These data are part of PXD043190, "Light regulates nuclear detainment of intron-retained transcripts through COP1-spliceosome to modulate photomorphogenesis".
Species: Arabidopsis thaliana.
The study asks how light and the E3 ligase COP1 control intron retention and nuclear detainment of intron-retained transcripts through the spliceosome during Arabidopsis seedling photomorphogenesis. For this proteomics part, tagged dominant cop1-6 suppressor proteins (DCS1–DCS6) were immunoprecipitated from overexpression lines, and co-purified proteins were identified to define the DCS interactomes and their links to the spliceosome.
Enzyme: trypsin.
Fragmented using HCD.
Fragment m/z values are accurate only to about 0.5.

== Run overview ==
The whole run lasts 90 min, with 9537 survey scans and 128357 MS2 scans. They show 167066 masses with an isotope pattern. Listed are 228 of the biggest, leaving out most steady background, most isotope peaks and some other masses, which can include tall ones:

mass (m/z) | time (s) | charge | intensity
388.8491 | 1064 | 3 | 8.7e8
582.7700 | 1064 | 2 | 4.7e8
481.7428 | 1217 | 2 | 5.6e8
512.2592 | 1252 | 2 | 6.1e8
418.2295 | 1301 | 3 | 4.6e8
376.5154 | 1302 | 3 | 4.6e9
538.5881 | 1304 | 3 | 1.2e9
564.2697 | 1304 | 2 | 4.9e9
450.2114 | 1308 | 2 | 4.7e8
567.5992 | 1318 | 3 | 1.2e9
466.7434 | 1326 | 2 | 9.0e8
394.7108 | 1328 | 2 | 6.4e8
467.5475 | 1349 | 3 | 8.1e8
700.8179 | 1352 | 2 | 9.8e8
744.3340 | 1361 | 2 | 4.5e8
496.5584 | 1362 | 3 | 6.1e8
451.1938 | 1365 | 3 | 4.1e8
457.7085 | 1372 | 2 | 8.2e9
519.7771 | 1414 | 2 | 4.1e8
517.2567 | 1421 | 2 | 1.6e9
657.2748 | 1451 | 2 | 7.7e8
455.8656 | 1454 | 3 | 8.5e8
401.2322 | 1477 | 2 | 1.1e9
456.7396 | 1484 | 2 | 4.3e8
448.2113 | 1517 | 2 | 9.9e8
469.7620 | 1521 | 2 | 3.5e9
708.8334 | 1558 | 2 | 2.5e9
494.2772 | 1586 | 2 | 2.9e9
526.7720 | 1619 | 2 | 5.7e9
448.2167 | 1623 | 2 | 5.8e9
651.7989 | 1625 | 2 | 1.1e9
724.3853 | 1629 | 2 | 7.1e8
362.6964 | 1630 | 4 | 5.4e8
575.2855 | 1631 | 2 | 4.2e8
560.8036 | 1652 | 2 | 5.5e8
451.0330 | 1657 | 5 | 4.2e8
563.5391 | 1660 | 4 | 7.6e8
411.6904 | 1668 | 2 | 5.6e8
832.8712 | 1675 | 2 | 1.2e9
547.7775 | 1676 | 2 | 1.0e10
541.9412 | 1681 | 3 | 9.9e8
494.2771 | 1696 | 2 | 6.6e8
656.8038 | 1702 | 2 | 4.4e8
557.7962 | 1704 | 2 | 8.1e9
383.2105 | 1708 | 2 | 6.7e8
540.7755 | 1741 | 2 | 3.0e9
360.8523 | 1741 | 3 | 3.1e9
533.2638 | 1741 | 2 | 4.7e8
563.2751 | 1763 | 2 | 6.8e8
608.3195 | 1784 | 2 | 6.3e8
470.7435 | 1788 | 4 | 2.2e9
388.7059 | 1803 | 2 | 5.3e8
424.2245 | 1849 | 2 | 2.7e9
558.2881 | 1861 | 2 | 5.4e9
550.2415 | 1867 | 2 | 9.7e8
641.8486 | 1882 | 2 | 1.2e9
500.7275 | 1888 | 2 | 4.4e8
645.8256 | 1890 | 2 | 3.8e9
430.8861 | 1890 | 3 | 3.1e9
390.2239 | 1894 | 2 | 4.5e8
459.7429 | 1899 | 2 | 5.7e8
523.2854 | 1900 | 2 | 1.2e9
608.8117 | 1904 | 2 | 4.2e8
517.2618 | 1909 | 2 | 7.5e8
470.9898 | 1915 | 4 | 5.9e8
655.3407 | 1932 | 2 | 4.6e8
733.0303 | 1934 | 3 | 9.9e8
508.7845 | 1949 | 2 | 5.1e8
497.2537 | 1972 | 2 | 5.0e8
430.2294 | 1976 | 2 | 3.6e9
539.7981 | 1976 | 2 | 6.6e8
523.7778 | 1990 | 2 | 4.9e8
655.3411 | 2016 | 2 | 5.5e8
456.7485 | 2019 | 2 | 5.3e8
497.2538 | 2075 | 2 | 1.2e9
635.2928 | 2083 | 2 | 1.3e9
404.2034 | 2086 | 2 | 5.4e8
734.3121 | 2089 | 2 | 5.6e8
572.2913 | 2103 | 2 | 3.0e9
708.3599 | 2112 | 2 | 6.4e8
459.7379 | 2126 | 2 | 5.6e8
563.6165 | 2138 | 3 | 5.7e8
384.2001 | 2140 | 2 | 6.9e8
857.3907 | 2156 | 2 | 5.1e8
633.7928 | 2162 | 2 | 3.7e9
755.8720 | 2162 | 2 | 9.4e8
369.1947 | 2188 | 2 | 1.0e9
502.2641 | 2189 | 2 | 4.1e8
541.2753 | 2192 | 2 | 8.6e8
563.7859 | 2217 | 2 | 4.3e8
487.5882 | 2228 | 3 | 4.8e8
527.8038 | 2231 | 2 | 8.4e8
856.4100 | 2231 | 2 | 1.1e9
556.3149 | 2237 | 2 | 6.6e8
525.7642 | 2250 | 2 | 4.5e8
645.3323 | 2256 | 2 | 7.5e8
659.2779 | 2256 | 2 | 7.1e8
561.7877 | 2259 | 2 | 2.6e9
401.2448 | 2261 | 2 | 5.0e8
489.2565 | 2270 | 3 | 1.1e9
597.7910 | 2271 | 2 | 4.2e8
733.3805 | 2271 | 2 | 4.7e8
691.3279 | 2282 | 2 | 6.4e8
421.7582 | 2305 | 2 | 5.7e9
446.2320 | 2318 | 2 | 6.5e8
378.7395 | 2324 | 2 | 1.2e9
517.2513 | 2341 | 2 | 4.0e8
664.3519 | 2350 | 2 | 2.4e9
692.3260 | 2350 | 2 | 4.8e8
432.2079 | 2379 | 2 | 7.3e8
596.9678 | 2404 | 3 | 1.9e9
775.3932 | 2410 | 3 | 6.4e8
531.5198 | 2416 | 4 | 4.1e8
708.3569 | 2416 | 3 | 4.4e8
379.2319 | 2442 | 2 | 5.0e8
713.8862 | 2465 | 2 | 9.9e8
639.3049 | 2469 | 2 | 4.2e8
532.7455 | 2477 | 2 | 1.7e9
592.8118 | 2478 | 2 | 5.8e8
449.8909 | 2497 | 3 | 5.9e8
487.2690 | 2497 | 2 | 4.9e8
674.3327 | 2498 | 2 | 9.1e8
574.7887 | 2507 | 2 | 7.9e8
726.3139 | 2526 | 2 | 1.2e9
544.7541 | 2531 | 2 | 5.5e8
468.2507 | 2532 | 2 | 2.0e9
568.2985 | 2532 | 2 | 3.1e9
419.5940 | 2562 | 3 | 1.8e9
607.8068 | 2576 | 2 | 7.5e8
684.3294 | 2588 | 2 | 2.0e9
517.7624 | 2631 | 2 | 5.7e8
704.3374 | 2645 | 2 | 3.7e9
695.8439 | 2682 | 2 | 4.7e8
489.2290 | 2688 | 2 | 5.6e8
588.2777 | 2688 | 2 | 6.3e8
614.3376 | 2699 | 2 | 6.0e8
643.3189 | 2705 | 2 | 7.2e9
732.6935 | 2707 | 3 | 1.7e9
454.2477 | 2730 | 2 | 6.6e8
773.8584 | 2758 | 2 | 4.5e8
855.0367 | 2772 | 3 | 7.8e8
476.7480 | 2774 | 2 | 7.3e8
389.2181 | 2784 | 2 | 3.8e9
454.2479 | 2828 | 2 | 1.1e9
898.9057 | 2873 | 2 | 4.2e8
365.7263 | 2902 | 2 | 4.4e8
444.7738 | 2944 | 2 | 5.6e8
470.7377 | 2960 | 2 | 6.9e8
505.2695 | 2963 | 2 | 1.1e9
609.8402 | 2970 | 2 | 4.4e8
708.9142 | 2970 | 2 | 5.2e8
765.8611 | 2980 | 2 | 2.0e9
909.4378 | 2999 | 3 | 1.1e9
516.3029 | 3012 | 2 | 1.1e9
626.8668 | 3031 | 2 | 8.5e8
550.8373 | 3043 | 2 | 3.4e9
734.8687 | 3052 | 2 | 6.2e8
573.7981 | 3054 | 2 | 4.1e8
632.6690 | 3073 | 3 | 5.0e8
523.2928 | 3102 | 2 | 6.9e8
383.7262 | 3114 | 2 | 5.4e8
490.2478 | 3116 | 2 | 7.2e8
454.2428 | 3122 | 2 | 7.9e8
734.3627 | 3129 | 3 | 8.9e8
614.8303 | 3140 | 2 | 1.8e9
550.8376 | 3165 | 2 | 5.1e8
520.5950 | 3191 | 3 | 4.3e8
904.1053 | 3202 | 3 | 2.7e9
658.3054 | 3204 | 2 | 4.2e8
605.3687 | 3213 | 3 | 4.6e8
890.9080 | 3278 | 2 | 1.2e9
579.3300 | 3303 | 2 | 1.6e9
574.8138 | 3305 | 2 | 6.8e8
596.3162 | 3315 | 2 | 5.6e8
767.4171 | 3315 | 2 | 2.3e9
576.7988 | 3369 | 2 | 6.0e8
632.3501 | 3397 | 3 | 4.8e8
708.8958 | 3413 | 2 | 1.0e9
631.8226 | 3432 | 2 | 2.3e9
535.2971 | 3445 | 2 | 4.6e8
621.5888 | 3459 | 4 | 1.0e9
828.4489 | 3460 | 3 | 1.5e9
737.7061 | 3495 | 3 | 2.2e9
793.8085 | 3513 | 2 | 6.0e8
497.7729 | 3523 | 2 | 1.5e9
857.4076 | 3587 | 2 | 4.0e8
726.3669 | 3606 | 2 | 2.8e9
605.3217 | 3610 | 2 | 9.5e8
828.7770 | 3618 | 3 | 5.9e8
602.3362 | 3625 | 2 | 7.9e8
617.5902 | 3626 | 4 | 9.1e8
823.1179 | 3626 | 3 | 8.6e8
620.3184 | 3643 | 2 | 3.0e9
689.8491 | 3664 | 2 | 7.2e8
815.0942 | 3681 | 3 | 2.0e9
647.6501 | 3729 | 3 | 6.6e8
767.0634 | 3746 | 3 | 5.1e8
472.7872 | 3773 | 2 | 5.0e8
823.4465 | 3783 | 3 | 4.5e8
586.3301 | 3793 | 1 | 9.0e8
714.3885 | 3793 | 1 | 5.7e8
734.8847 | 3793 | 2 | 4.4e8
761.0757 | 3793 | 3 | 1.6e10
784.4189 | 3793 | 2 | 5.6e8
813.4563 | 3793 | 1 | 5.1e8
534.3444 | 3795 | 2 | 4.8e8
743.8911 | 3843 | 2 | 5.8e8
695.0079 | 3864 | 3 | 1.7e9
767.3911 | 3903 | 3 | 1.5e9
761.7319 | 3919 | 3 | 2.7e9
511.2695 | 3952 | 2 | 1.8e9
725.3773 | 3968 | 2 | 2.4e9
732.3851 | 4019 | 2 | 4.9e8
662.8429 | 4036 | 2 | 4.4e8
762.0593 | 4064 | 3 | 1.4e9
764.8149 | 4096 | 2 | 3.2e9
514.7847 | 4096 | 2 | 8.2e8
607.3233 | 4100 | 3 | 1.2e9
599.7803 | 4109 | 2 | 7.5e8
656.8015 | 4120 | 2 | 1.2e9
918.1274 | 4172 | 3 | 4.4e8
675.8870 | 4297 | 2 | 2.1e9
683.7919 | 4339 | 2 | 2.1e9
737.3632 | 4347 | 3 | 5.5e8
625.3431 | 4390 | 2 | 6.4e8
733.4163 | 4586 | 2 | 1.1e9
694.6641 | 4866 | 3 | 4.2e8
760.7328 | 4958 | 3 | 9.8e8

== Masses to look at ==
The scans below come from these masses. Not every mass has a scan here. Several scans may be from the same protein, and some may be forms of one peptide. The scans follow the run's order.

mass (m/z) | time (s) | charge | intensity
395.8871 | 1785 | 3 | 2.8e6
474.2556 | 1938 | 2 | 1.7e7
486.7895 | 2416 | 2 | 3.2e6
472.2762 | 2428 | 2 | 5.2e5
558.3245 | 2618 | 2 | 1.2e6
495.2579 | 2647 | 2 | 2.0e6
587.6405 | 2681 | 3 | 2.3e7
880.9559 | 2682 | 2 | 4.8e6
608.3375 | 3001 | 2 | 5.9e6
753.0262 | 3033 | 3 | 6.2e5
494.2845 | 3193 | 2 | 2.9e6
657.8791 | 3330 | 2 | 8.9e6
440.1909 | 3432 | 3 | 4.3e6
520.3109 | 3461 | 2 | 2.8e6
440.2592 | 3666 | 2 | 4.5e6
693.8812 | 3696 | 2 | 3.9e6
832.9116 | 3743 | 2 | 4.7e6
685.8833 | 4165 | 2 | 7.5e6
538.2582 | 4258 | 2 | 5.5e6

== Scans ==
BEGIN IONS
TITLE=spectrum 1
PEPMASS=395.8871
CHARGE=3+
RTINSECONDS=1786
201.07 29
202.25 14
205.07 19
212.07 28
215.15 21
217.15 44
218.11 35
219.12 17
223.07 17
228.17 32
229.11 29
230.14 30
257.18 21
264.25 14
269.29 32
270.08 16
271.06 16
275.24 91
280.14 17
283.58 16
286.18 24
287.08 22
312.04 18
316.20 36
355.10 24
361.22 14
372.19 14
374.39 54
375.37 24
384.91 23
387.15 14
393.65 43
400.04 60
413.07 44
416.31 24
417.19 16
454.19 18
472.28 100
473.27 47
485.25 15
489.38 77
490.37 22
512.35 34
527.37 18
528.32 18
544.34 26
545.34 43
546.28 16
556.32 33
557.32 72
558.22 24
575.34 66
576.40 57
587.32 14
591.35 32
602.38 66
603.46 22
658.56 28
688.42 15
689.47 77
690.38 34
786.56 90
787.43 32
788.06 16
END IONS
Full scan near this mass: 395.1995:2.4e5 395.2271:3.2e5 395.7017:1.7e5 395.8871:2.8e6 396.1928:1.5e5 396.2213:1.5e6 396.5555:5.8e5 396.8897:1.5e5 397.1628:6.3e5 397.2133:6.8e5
Assigned peaks:
275.24: y2
286.18: b3
372.19: a4
374.39: y3
393.65: y7²⁺
489.38: y4
490.37: y4 13C
602.38: y5
603.46: y5 13C
689.47: y6
690.38: y6 13C
786.56: y7
787.43: y7 13C
Best match: LGDNPSIDVKK (99%)

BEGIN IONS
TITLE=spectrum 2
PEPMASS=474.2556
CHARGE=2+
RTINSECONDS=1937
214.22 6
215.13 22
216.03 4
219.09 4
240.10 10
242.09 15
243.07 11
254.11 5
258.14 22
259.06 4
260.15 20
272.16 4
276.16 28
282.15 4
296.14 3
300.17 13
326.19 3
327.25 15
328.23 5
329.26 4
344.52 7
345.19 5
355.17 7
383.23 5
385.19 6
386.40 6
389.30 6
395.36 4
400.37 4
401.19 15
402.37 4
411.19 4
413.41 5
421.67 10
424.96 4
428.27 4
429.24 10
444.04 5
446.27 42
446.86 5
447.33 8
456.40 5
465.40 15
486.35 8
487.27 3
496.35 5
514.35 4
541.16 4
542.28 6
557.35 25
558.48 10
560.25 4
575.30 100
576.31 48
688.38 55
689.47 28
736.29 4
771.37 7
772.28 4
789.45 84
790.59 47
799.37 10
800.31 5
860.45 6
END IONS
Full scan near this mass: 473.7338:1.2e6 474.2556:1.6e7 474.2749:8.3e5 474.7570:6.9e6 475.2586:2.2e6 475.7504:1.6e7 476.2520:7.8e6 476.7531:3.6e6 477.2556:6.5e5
Assigned peaks:
242.09: b3-H2O
258.14: y2-H2O
260.15: b3
276.16: y2
355.17: b4-H2O
389.30: y3
428.27: y4-H2O
429.24: y4-NH3
446.27: y4
465.40: precursor-H2O²⁺
557.35: y5-H2O
558.48: y5-H2O 13C
575.30: y5
576.31: y5 13C
688.38: y6
689.47: y6 13C
771.37: y7-H2O
772.28: y7-H2O 13C
789.45: y7
790.59: y7 13C
860.45: y8
Best match: SATIEGIEK (99%)

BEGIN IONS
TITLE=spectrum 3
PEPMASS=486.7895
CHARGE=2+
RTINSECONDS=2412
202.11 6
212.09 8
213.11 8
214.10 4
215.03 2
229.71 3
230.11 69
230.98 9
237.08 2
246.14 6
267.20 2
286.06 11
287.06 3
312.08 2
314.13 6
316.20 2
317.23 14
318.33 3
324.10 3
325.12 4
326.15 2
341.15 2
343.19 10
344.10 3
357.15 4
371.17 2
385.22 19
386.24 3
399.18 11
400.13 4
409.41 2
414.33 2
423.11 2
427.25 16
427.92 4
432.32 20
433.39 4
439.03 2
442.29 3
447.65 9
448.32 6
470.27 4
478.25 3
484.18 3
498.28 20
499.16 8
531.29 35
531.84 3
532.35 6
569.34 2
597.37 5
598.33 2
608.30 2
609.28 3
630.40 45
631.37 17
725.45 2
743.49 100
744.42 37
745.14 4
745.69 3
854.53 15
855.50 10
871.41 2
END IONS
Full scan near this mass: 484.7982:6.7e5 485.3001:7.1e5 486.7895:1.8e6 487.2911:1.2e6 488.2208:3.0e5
Assigned peaks:
202.11: a2
212.09: b2-H2O
213.11: b2-NH3
230.11: b2
246.14: y2
317.23: y3
325.12: b3-H2O
343.19: b3
427.25: y8-H2O²⁺
432.32: y4
433.39: y4 13C
442.29: b4
531.29: y5
630.40: y6
631.37: y6 13C
725.45: y7-H2O
743.49: y7
744.42: y7 13C
854.53: y8-NH3
855.50: y8-NH3 13C
Best match: TQLVVDAVK (99%)

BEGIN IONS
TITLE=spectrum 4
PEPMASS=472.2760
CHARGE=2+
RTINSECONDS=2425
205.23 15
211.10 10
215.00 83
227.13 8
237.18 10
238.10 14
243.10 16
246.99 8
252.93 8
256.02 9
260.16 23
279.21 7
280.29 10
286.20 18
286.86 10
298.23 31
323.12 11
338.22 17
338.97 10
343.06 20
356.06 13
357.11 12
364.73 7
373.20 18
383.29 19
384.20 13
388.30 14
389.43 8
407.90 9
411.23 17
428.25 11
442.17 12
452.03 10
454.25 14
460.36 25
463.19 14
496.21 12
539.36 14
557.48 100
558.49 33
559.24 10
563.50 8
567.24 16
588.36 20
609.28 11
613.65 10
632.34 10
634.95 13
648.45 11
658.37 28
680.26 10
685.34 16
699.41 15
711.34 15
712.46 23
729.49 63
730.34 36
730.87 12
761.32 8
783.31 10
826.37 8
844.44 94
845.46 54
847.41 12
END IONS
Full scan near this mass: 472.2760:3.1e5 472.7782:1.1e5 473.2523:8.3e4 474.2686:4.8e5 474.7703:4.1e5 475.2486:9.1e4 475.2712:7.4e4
Assigned peaks:
215.00: b2
243.10: y2-NH3
260.16: y2
279.21: y5²⁺
286.20: b3
373.20: y3
460.36: y4
463.19: precursor-H2O²⁺
557.48: y5
558.49: y5 13C
658.37: y6
729.49: y7
730.34: y7 13C
826.37: y8-H2O
844.44: y8
845.46: y8 13C
Best match: VDATPSLIK (99%)

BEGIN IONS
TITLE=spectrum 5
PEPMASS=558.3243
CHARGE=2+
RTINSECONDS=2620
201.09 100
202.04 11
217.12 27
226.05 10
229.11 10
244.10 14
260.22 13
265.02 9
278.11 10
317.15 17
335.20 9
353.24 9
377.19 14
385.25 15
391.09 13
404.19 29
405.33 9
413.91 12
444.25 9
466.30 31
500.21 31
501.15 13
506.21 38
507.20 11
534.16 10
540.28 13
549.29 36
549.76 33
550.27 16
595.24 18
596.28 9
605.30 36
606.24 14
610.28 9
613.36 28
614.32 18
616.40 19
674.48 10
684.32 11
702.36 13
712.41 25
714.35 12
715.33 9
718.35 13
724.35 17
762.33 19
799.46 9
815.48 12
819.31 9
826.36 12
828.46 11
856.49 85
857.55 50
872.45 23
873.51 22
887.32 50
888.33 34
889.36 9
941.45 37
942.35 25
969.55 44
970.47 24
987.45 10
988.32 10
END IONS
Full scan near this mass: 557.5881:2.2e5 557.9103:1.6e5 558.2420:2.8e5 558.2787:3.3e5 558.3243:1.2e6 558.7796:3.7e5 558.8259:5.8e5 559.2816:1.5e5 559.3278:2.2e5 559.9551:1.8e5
Assigned peaks:
260.22: y2
317.15: y3
385.25: b3
404.19: y4
405.33: y4 13C
500.21: b4
501.15: b4 13C
549.29: precursor-H2O²⁺
595.24: b5-H2O
613.36: b5
616.40: y6
712.41: b6
799.46: b7
828.46: y8-H2O or a8
856.49: b8
857.55: b8 13C
969.55: b9
970.47: b9 13C
Best match: RIDDIVSGIK (99%)

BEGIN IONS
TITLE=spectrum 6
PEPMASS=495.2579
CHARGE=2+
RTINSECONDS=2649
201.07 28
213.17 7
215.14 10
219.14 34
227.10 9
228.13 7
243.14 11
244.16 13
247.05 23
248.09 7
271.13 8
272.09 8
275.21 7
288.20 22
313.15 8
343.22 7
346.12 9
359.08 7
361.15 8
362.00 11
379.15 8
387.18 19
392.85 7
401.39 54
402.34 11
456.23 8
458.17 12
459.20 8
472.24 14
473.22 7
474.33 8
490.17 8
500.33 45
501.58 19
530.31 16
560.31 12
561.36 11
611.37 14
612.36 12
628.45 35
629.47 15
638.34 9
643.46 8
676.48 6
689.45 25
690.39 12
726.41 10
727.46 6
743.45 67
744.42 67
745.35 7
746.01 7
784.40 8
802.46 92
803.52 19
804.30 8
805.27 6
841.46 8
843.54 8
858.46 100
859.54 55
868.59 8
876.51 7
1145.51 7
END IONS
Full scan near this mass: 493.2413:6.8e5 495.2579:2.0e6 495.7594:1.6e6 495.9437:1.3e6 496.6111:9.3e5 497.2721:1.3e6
Assigned peaks:
219.14: a2
247.05: b2
271.13: y2-NH3
288.20: y2
362.00: b3
401.39: y3
402.34: y3 13C
472.24: b4-H2O
490.17: b4
500.33: y4
611.37: y5-NH3
628.45: y5
629.47: y5 13C
726.41: y6-NH3
743.45: y6
841.46: y7-NH3
858.46: y7
859.54: y7 13C
Best match: MDDQVLLR (99%)

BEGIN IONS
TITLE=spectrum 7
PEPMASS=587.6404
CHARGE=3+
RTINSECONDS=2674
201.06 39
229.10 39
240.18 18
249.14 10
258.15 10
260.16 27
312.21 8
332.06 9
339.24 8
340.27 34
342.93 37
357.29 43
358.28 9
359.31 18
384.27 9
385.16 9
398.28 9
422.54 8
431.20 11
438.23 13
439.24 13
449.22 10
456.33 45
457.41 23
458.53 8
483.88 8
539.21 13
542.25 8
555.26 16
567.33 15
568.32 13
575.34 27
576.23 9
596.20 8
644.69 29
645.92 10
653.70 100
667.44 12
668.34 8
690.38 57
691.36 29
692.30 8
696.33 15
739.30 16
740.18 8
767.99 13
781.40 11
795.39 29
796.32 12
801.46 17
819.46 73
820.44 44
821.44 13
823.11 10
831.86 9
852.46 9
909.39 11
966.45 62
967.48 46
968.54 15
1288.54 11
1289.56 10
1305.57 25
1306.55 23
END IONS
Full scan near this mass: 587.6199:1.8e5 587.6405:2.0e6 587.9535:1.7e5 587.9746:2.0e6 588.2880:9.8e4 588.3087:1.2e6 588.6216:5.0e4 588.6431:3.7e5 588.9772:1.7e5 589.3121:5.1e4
Assigned peaks:
201.06: a2
229.10: b2
260.16: y2
339.24: b3-H2O
340.27: b3-NH3
357.29: b3
358.28: b3 13C
359.31: y3
398.28: b8²⁺
438.23: b4-H2O
439.24: b4-NH3
456.33: b4
483.88: y8²⁺
567.33: y10-H2O²⁺
575.34: y5
653.70: y12²⁺
667.44: b7
690.38: y6
691.36: y6 13C
795.39: b8
796.32: b8 13C
819.46: y7
820.44: y7 13C
831.86: y15²⁺
966.45: y8
967.48: y8 13C
1305.57: y12
1306.55: y12 13C
Best match: VEKVPGGQFEDSEVLK (99%)

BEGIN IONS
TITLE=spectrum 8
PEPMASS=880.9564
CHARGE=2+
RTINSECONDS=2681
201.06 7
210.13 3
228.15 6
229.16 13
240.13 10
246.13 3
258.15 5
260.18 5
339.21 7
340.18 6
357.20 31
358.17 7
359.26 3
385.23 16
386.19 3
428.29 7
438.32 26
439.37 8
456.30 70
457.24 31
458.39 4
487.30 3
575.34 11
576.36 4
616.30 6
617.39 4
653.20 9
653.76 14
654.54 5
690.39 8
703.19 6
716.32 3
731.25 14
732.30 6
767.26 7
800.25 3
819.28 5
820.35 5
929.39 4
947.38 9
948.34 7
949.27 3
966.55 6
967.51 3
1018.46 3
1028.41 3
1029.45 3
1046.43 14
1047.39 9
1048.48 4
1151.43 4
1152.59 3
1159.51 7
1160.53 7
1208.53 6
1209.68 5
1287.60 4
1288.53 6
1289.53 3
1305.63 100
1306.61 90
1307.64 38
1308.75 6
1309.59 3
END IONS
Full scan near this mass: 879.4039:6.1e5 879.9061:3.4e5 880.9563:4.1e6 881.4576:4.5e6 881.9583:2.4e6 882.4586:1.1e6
Same neutral mass as scan 7, in a different charge state and at about the same time. The peaks in common include that scan's y2, y3, y5, y6, y7, y8, y12 and y12²⁺.
Assigned peaks:
201.06: a2
229.16: b2
260.18: y2
339.21: b3-H2O
357.20: b3
358.17: b3 13C
359.26: y3
428.29: a4
438.32: b4-H2O
439.37: b4-H2O 13C
456.30: b4
575.34: y5
653.76: y12²⁺
690.39: y6
819.28: y7
966.55: y8
967.51: y8 13C
1208.53: y11
1287.60: y12-H2O
1288.53: y12-NH3
1289.53: y12-NH3 13C
1305.63: y12
1306.61: y12 13C
Best match: VEKVPGGQFEDSEVLK (99%)

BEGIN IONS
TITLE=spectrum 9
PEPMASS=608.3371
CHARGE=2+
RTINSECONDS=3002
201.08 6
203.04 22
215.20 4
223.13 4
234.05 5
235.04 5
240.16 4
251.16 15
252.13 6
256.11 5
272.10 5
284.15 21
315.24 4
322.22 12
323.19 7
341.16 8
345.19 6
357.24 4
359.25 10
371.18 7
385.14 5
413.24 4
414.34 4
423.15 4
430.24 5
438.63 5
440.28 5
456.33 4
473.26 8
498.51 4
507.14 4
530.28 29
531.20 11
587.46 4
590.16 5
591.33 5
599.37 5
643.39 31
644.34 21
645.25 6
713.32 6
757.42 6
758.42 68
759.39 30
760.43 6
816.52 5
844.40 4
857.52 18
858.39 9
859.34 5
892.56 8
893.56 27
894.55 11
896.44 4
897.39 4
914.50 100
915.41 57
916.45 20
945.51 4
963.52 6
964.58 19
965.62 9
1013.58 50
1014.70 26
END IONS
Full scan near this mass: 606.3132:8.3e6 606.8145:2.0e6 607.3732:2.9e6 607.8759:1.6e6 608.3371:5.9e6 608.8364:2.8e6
Assigned peaks:
203.04: b2
284.15: b3-H2O
322.22: y6²⁺
341.16: b4-H2O
345.19: y3
359.25: b4
430.24: a5
440.28: b5-H2O
456.33: y4-NH3
473.26: y4
530.28: y5
531.20: y5 13C
599.37: precursor-H2O²⁺
643.39: y6
758.42: y7
759.39: y7 13C
857.52: y8
858.39: y8 13C
896.44: y9-H2O
914.50: y9
915.41: y9 13C
1013.58: y10
1014.70: y10 13C
Best match: TTVGVDLGQGLR (99%)

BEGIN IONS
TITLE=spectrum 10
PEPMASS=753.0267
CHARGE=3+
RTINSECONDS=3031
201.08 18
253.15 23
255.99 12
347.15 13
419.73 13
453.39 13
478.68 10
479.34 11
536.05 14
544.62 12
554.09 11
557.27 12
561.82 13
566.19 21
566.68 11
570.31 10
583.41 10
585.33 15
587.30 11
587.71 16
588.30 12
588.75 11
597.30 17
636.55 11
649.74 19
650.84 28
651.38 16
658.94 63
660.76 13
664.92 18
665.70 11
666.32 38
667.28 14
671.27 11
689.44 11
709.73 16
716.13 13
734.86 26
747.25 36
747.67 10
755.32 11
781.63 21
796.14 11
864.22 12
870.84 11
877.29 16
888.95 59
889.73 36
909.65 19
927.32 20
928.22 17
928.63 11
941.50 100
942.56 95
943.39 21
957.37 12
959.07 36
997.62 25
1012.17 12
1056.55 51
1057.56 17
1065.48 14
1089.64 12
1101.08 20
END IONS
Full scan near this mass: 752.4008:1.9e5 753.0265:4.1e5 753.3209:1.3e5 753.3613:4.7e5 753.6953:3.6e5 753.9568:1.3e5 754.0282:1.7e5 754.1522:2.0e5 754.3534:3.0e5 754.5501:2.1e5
Assigned peaks:
201.08: a2 or y3²⁺
583.41: y5-H2O
597.30: y10²⁺
658.94: b11²⁺
666.32: y11²⁺
747.25: precursor-H2O³⁺
888.95: y15²⁺
927.32: b8
941.50: y8
957.37: y16²⁺
1056.55: y9
1057.56: y9 13C
Best match: DLDHTMVDHHDPENLSLLR (65%)

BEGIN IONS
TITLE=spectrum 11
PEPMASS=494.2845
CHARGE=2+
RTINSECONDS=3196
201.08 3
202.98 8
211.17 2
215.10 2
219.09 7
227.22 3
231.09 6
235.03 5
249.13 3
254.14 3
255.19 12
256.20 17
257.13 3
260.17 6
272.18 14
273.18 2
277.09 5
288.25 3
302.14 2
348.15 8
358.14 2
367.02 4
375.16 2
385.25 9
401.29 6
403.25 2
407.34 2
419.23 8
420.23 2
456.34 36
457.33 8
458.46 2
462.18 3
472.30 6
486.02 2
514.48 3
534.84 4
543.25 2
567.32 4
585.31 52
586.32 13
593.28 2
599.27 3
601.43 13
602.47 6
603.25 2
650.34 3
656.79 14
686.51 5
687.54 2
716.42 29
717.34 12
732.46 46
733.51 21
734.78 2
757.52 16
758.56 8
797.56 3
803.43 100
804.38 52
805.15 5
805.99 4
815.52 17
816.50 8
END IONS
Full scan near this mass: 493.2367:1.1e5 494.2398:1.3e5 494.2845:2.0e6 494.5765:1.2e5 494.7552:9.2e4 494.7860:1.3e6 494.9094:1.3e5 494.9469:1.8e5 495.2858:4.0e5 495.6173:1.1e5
Assigned peaks:
254.14: y2-H2O
255.19: y2-NH3
256.20: b3
272.18: y2
385.25: y3
403.25: b4
456.34: y4
457.33: y4 13C
567.32: y5-H2O
585.31: y5
586.32: y5 13C
716.42: b7
717.34: b7 13C
732.46: y6
733.51: y6 13C
803.43: y7
804.38: y7 13C
Best match: AIAFEAIPR (99%)

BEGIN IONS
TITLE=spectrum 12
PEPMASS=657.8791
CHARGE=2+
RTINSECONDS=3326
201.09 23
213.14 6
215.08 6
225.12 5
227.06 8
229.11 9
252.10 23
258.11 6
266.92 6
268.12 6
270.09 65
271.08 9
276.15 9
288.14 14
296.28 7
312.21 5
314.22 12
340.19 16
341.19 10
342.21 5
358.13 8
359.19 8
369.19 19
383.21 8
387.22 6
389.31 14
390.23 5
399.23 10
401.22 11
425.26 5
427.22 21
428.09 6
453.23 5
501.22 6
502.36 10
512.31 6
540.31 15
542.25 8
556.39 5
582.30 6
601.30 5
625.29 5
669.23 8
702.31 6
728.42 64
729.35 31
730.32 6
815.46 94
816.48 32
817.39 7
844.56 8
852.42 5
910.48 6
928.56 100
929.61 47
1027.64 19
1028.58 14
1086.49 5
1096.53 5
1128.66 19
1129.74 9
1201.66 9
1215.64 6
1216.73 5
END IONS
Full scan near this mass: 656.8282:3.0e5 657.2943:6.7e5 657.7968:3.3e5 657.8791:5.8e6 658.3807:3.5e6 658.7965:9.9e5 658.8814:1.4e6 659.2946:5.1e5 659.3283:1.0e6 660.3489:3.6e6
Assigned peaks:
258.11: y2-H2O
270.09: b3-H2O
276.15: y2
288.14: b3
359.19: a4
369.19: b4-H2O
387.22: b4
389.31: y3
390.23: y3 13C
399.23: y7-H2O²⁺
502.36: y4
728.42: y6
729.35: y6 13C
815.46: y7
816.48: y7 13C
910.48: y8-H2O
928.56: y8
929.61: y8 13C
1027.64: y9
1028.58: y9 13C
1128.66: y10
1129.74: y10 13C
1215.64: y11
1216.73: y11 13C
Best match: VSTVLSPEIIEK (99%)

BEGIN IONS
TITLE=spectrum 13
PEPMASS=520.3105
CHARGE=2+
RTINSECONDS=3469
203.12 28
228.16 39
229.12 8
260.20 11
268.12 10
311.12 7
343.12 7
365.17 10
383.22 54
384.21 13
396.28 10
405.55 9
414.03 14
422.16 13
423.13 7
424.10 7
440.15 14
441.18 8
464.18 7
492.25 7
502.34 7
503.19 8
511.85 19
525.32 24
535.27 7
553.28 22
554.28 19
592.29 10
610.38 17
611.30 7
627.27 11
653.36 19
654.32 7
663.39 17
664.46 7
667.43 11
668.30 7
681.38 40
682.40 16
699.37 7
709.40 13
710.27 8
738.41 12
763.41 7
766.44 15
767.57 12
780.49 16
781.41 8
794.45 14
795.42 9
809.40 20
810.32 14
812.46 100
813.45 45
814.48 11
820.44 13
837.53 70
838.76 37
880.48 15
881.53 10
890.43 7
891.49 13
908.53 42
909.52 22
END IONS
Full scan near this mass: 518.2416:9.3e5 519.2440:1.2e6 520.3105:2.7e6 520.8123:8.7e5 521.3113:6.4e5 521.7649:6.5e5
Assigned peaks:
203.12: y2
228.16: b2
260.20: y3
365.17: b4-NH3
592.29: b6-H2O
610.38: b6
611.30: b6 13C
667.43: b7
763.41: b8-NH3
780.49: b8
781.41: b8 13C
794.45: y9-H2O
795.42: y9-H2O 13C
812.46: y9
813.45: y9 13C
820.44: b9-NH3
837.53: b9
890.43: b10-H2O
891.49: b10-NH3
908.53: b10
909.52: b10 13C
Best match: VKPGLDGLGAL (99%)

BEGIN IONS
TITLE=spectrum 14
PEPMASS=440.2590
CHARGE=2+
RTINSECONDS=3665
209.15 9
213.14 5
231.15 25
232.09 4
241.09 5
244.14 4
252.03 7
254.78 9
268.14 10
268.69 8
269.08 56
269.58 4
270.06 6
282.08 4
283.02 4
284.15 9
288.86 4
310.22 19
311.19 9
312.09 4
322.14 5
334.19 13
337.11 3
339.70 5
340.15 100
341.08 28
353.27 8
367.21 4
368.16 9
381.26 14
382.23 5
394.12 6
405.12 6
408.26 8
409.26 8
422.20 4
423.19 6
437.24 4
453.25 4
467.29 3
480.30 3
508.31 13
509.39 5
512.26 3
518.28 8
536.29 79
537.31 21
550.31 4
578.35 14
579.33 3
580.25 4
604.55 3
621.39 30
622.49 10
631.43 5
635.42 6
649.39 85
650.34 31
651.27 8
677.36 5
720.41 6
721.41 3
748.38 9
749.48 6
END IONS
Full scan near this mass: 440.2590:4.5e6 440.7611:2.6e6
Assigned peaks:
213.14: y2-H2O
231.15: y2
241.09: a2
269.08: b2
322.14: b3-H2O
340.15: b3
437.24: b4
518.28: b5-H2O
536.29: b5
537.31: b5 13C
649.39: b6
650.34: b6 13C
720.41: a7
748.38: b7 or y7
Best match: MHAPVLVL (98%)

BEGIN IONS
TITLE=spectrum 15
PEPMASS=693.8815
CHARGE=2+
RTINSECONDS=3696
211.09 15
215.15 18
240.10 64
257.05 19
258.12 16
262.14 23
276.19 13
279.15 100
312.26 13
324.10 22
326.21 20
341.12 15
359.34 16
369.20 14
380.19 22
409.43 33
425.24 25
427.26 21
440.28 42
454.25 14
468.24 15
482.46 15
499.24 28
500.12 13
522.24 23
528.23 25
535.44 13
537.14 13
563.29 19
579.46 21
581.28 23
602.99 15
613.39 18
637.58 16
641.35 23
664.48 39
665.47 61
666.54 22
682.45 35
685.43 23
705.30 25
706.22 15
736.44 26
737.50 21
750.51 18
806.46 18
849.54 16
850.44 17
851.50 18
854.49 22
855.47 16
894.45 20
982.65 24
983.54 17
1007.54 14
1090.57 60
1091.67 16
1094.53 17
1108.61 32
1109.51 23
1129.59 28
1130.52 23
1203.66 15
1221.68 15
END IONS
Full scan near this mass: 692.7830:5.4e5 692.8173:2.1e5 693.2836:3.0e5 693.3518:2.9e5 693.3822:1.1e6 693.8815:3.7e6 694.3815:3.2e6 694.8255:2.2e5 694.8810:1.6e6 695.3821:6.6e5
Assigned peaks:
240.10: b2-H2O
258.12: b2
279.15: y2
380.19: y3
440.28: a4
468.24: b4
563.29: b5-H2O
581.28: b5
664.48: b6-H2O
682.45: b6
705.30: y6
806.46: y7
894.45: b8
1007.54: b9
1090.57: b10-H2O
1091.67: b10-H2O 13C
1108.61: b10
1109.51: b10 13C
1129.59: y10
1130.52: y10 13C
1203.66: b11-H2O
1221.68: b11
Best match: EKPLLTPDITIM[+15.9949] (99%)

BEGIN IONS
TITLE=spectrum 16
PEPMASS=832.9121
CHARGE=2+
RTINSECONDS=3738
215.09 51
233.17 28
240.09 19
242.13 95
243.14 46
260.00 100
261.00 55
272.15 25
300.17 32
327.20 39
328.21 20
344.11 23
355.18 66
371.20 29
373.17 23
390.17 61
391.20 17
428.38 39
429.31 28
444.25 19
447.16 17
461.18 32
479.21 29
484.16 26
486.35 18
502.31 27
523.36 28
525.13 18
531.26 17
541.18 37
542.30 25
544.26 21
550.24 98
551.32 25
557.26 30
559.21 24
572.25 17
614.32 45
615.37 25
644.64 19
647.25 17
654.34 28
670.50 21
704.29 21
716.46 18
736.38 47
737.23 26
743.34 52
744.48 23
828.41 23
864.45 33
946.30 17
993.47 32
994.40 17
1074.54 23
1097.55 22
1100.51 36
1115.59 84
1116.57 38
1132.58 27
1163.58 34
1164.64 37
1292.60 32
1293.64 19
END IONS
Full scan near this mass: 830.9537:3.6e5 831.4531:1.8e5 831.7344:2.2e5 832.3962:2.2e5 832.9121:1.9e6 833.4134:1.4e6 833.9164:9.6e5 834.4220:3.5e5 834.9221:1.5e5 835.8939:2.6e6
Relative to scan 2, this peptide measures about 717.31 Da heavier. Shared peaks include that scan's b3. Moved by the same mass: that scan's y2 to 993.47 (y8 here), y4 to 1163.58 (y10 here), y5 to 1292.60 (y11 here).
Assigned peaks:
242.13: b3-H2O
260.00: b3
272.15: y3-H2O
355.18: b4-H2O
373.17: b4
484.16: b5-H2O
502.31: b5
531.26: a6
541.18: b6-H2O
550.24: y5
551.32: y5 13C
559.21: b6
654.34: b7-H2O
736.38: y6
737.23: y6 13C
864.45: y7
993.47: y8
994.40: y8 13C
1097.55: b10-H2O
1115.59: b10
1116.57: b10 13C
1163.58: y10
1292.60: y11
1293.64: y11 13C
Best match: SATIEGIEKWPYEAA (99%)

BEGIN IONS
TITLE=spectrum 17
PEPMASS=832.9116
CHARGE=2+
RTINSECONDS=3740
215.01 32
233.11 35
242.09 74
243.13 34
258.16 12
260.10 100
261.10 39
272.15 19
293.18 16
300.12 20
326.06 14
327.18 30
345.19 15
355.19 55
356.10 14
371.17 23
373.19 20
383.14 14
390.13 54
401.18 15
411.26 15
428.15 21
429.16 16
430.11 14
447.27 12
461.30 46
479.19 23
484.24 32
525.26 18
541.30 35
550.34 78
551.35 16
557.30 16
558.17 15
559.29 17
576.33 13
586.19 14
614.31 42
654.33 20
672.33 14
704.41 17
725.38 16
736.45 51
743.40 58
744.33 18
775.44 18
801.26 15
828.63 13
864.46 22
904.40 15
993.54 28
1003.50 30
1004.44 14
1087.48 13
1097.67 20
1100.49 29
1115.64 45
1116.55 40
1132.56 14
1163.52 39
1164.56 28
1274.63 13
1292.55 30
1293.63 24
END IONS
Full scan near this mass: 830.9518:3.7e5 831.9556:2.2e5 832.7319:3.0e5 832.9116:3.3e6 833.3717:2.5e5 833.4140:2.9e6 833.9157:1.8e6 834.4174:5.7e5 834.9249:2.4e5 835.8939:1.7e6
The same precursor as scan 16 and at about the same time. Recurring here: that scan's b6, b10, y5, y6, y7, y8, y10 and y11.
Assigned peaks:
242.09: b3-H2O
260.10: b3
272.15: y3-H2O
345.19: a4
355.19: b4-H2O
356.10: b4-H2O 13C
373.19: b4
484.24: b5-H2O
541.30: b6-H2O
550.34: y5
551.35: y5 13C
559.29: b6
654.33: b7-H2O
672.33: b7
736.45: y6
801.26: b8
864.46: y7
993.54: y8
1097.67: b10-H2O
1115.64: b10
1116.55: b10 13C
1163.52: y10
1164.56: y10 13C
1274.63: y11-H2O
1292.55: y11
1293.63: y11 13C
Best match: SATIEGIEKWPYEAA (99%)

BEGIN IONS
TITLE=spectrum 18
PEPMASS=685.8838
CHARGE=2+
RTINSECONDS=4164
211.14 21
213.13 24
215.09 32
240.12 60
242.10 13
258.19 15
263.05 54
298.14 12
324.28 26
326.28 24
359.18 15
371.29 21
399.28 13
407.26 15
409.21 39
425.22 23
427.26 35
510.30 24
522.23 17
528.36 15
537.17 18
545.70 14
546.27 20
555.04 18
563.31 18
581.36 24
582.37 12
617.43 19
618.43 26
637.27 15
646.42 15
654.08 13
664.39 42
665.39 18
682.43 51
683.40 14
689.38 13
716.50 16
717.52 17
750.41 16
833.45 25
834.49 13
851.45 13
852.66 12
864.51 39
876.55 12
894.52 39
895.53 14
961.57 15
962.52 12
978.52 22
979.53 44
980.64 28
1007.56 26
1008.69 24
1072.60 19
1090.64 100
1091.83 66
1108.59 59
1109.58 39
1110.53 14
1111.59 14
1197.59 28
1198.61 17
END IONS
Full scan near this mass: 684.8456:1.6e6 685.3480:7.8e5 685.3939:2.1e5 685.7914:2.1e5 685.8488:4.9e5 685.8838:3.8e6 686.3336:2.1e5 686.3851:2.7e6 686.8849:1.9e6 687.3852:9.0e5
Compared with scan 15, this peptide measures about 16.00 Da lighter. Recurring here: that scan's b2, b5, b6, b8, b9 and b10. Shifted by that mass: that scan's y2 to 263.05, y6 to 689.38.
Assigned peaks:
240.12: b2-H2O
258.19: b2
263.05: y2
563.31: b5-H2O
581.36: b5
582.37: b5 13C
664.39: b6-H2O
682.43: b6
683.40: b6 13C
689.38: y6
876.55: b8-H2O
894.52: b8
895.53: b8 13C
1007.56: b9
1090.64: b10-H2O
1091.83: b10-H2O 13C
1108.59: b10
1109.58: b10 13C
Best match: EKPLLTPDITIM (98%)

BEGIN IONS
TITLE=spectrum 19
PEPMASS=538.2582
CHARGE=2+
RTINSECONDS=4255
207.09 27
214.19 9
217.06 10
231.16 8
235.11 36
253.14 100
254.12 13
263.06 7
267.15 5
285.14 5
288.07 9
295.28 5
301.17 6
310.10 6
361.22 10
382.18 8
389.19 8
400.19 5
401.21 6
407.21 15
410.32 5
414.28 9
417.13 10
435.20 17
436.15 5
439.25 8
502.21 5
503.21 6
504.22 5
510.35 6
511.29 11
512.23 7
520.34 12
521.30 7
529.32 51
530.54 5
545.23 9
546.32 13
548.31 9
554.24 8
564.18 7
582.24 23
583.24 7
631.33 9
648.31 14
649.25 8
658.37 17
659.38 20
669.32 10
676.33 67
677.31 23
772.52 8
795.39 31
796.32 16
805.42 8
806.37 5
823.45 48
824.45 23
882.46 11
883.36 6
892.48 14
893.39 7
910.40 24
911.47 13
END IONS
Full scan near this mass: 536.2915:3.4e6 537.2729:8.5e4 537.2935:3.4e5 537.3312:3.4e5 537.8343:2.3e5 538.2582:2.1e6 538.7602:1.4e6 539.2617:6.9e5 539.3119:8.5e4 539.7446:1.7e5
Assigned peaks:
214.19: a2
235.11: y2-H2O
253.14: y2
382.18: y3-H2O
400.19: y3
414.28: b4
511.29: b5-H2O
648.31: a6
658.37: b6-H2O
659.38: b6-NH3
676.33: b6
677.31: b6 13C
795.39: a7
805.42: b7-H2O
823.45: b7
824.45: b7 13C
882.46: a8
892.48: b8-H2O
910.40: b8
911.47: b8 13C
Best match: KIGDDFFSF (99%)

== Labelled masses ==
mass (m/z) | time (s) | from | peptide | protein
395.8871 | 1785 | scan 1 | LGDNPSIDVKK | ATPC
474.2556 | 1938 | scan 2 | SATIEGIEK | CCT3
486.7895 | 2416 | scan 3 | TQLVVDAVK | At4g09670
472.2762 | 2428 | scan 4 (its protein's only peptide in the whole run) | VDATPSLIK | SAB (rests on one peptide)
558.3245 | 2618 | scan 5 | RIDDIVSGIK | CCT3
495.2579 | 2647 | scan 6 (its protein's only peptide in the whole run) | MDDQVLLR | leucine--tRNA ligase (A0A7G2E046) (rests on one peptide)
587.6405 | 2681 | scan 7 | VEKVPGGQFEDSEVLK | CCT3
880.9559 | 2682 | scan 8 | VEKVPGGQFEDSEVLK | CCT3
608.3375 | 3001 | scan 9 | TTVGVDLGQGLR | CCT3
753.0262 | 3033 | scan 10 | DLDHTMVDHHDPENLSLLR (uncertain) | SPP2, if the peptide is right
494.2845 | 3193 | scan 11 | AIAFEAIPR | CCT3
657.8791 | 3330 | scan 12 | VSTVLSPEIIEK | ATPC
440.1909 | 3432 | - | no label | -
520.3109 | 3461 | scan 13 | VKPGLDGLGAL | At4g09670
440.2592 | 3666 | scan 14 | MHAPVLVL | CCT3
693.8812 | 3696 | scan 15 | EKPLLTPDITIM[+15.9949] | SPP2
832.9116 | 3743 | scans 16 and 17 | SATIEGIEKWPYEAA | CCT3
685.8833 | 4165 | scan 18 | EKPLLTPDITIM | SPP2
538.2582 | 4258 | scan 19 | KIGDDFFSF | CCT3

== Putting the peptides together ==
- Scans 1 and 12: 2 peptides of ATP synthase subunit gamma, mitochondrial (ATPC, Q96250). These scans cover residues 94-104 and 213-224 of its 325 residues.
- Scans 2, 5, 7, 8, 9, 11, 14, 16, 17 and 19: 8 peptides of T-complex protein 1 subunit gamma (CCT3, Q84WV1). These scans cover residues 1-8, 179-190, 200-215, 354-362, 426-449 and 518-527 of its 555 residues.
- Scans 3 and 13: 2 peptides of Uncharacterized oxidoreductase At4g09670 (At4g09670, Q9SZ83). These scans cover residues 175-185 and 339-347 of its 362 residues.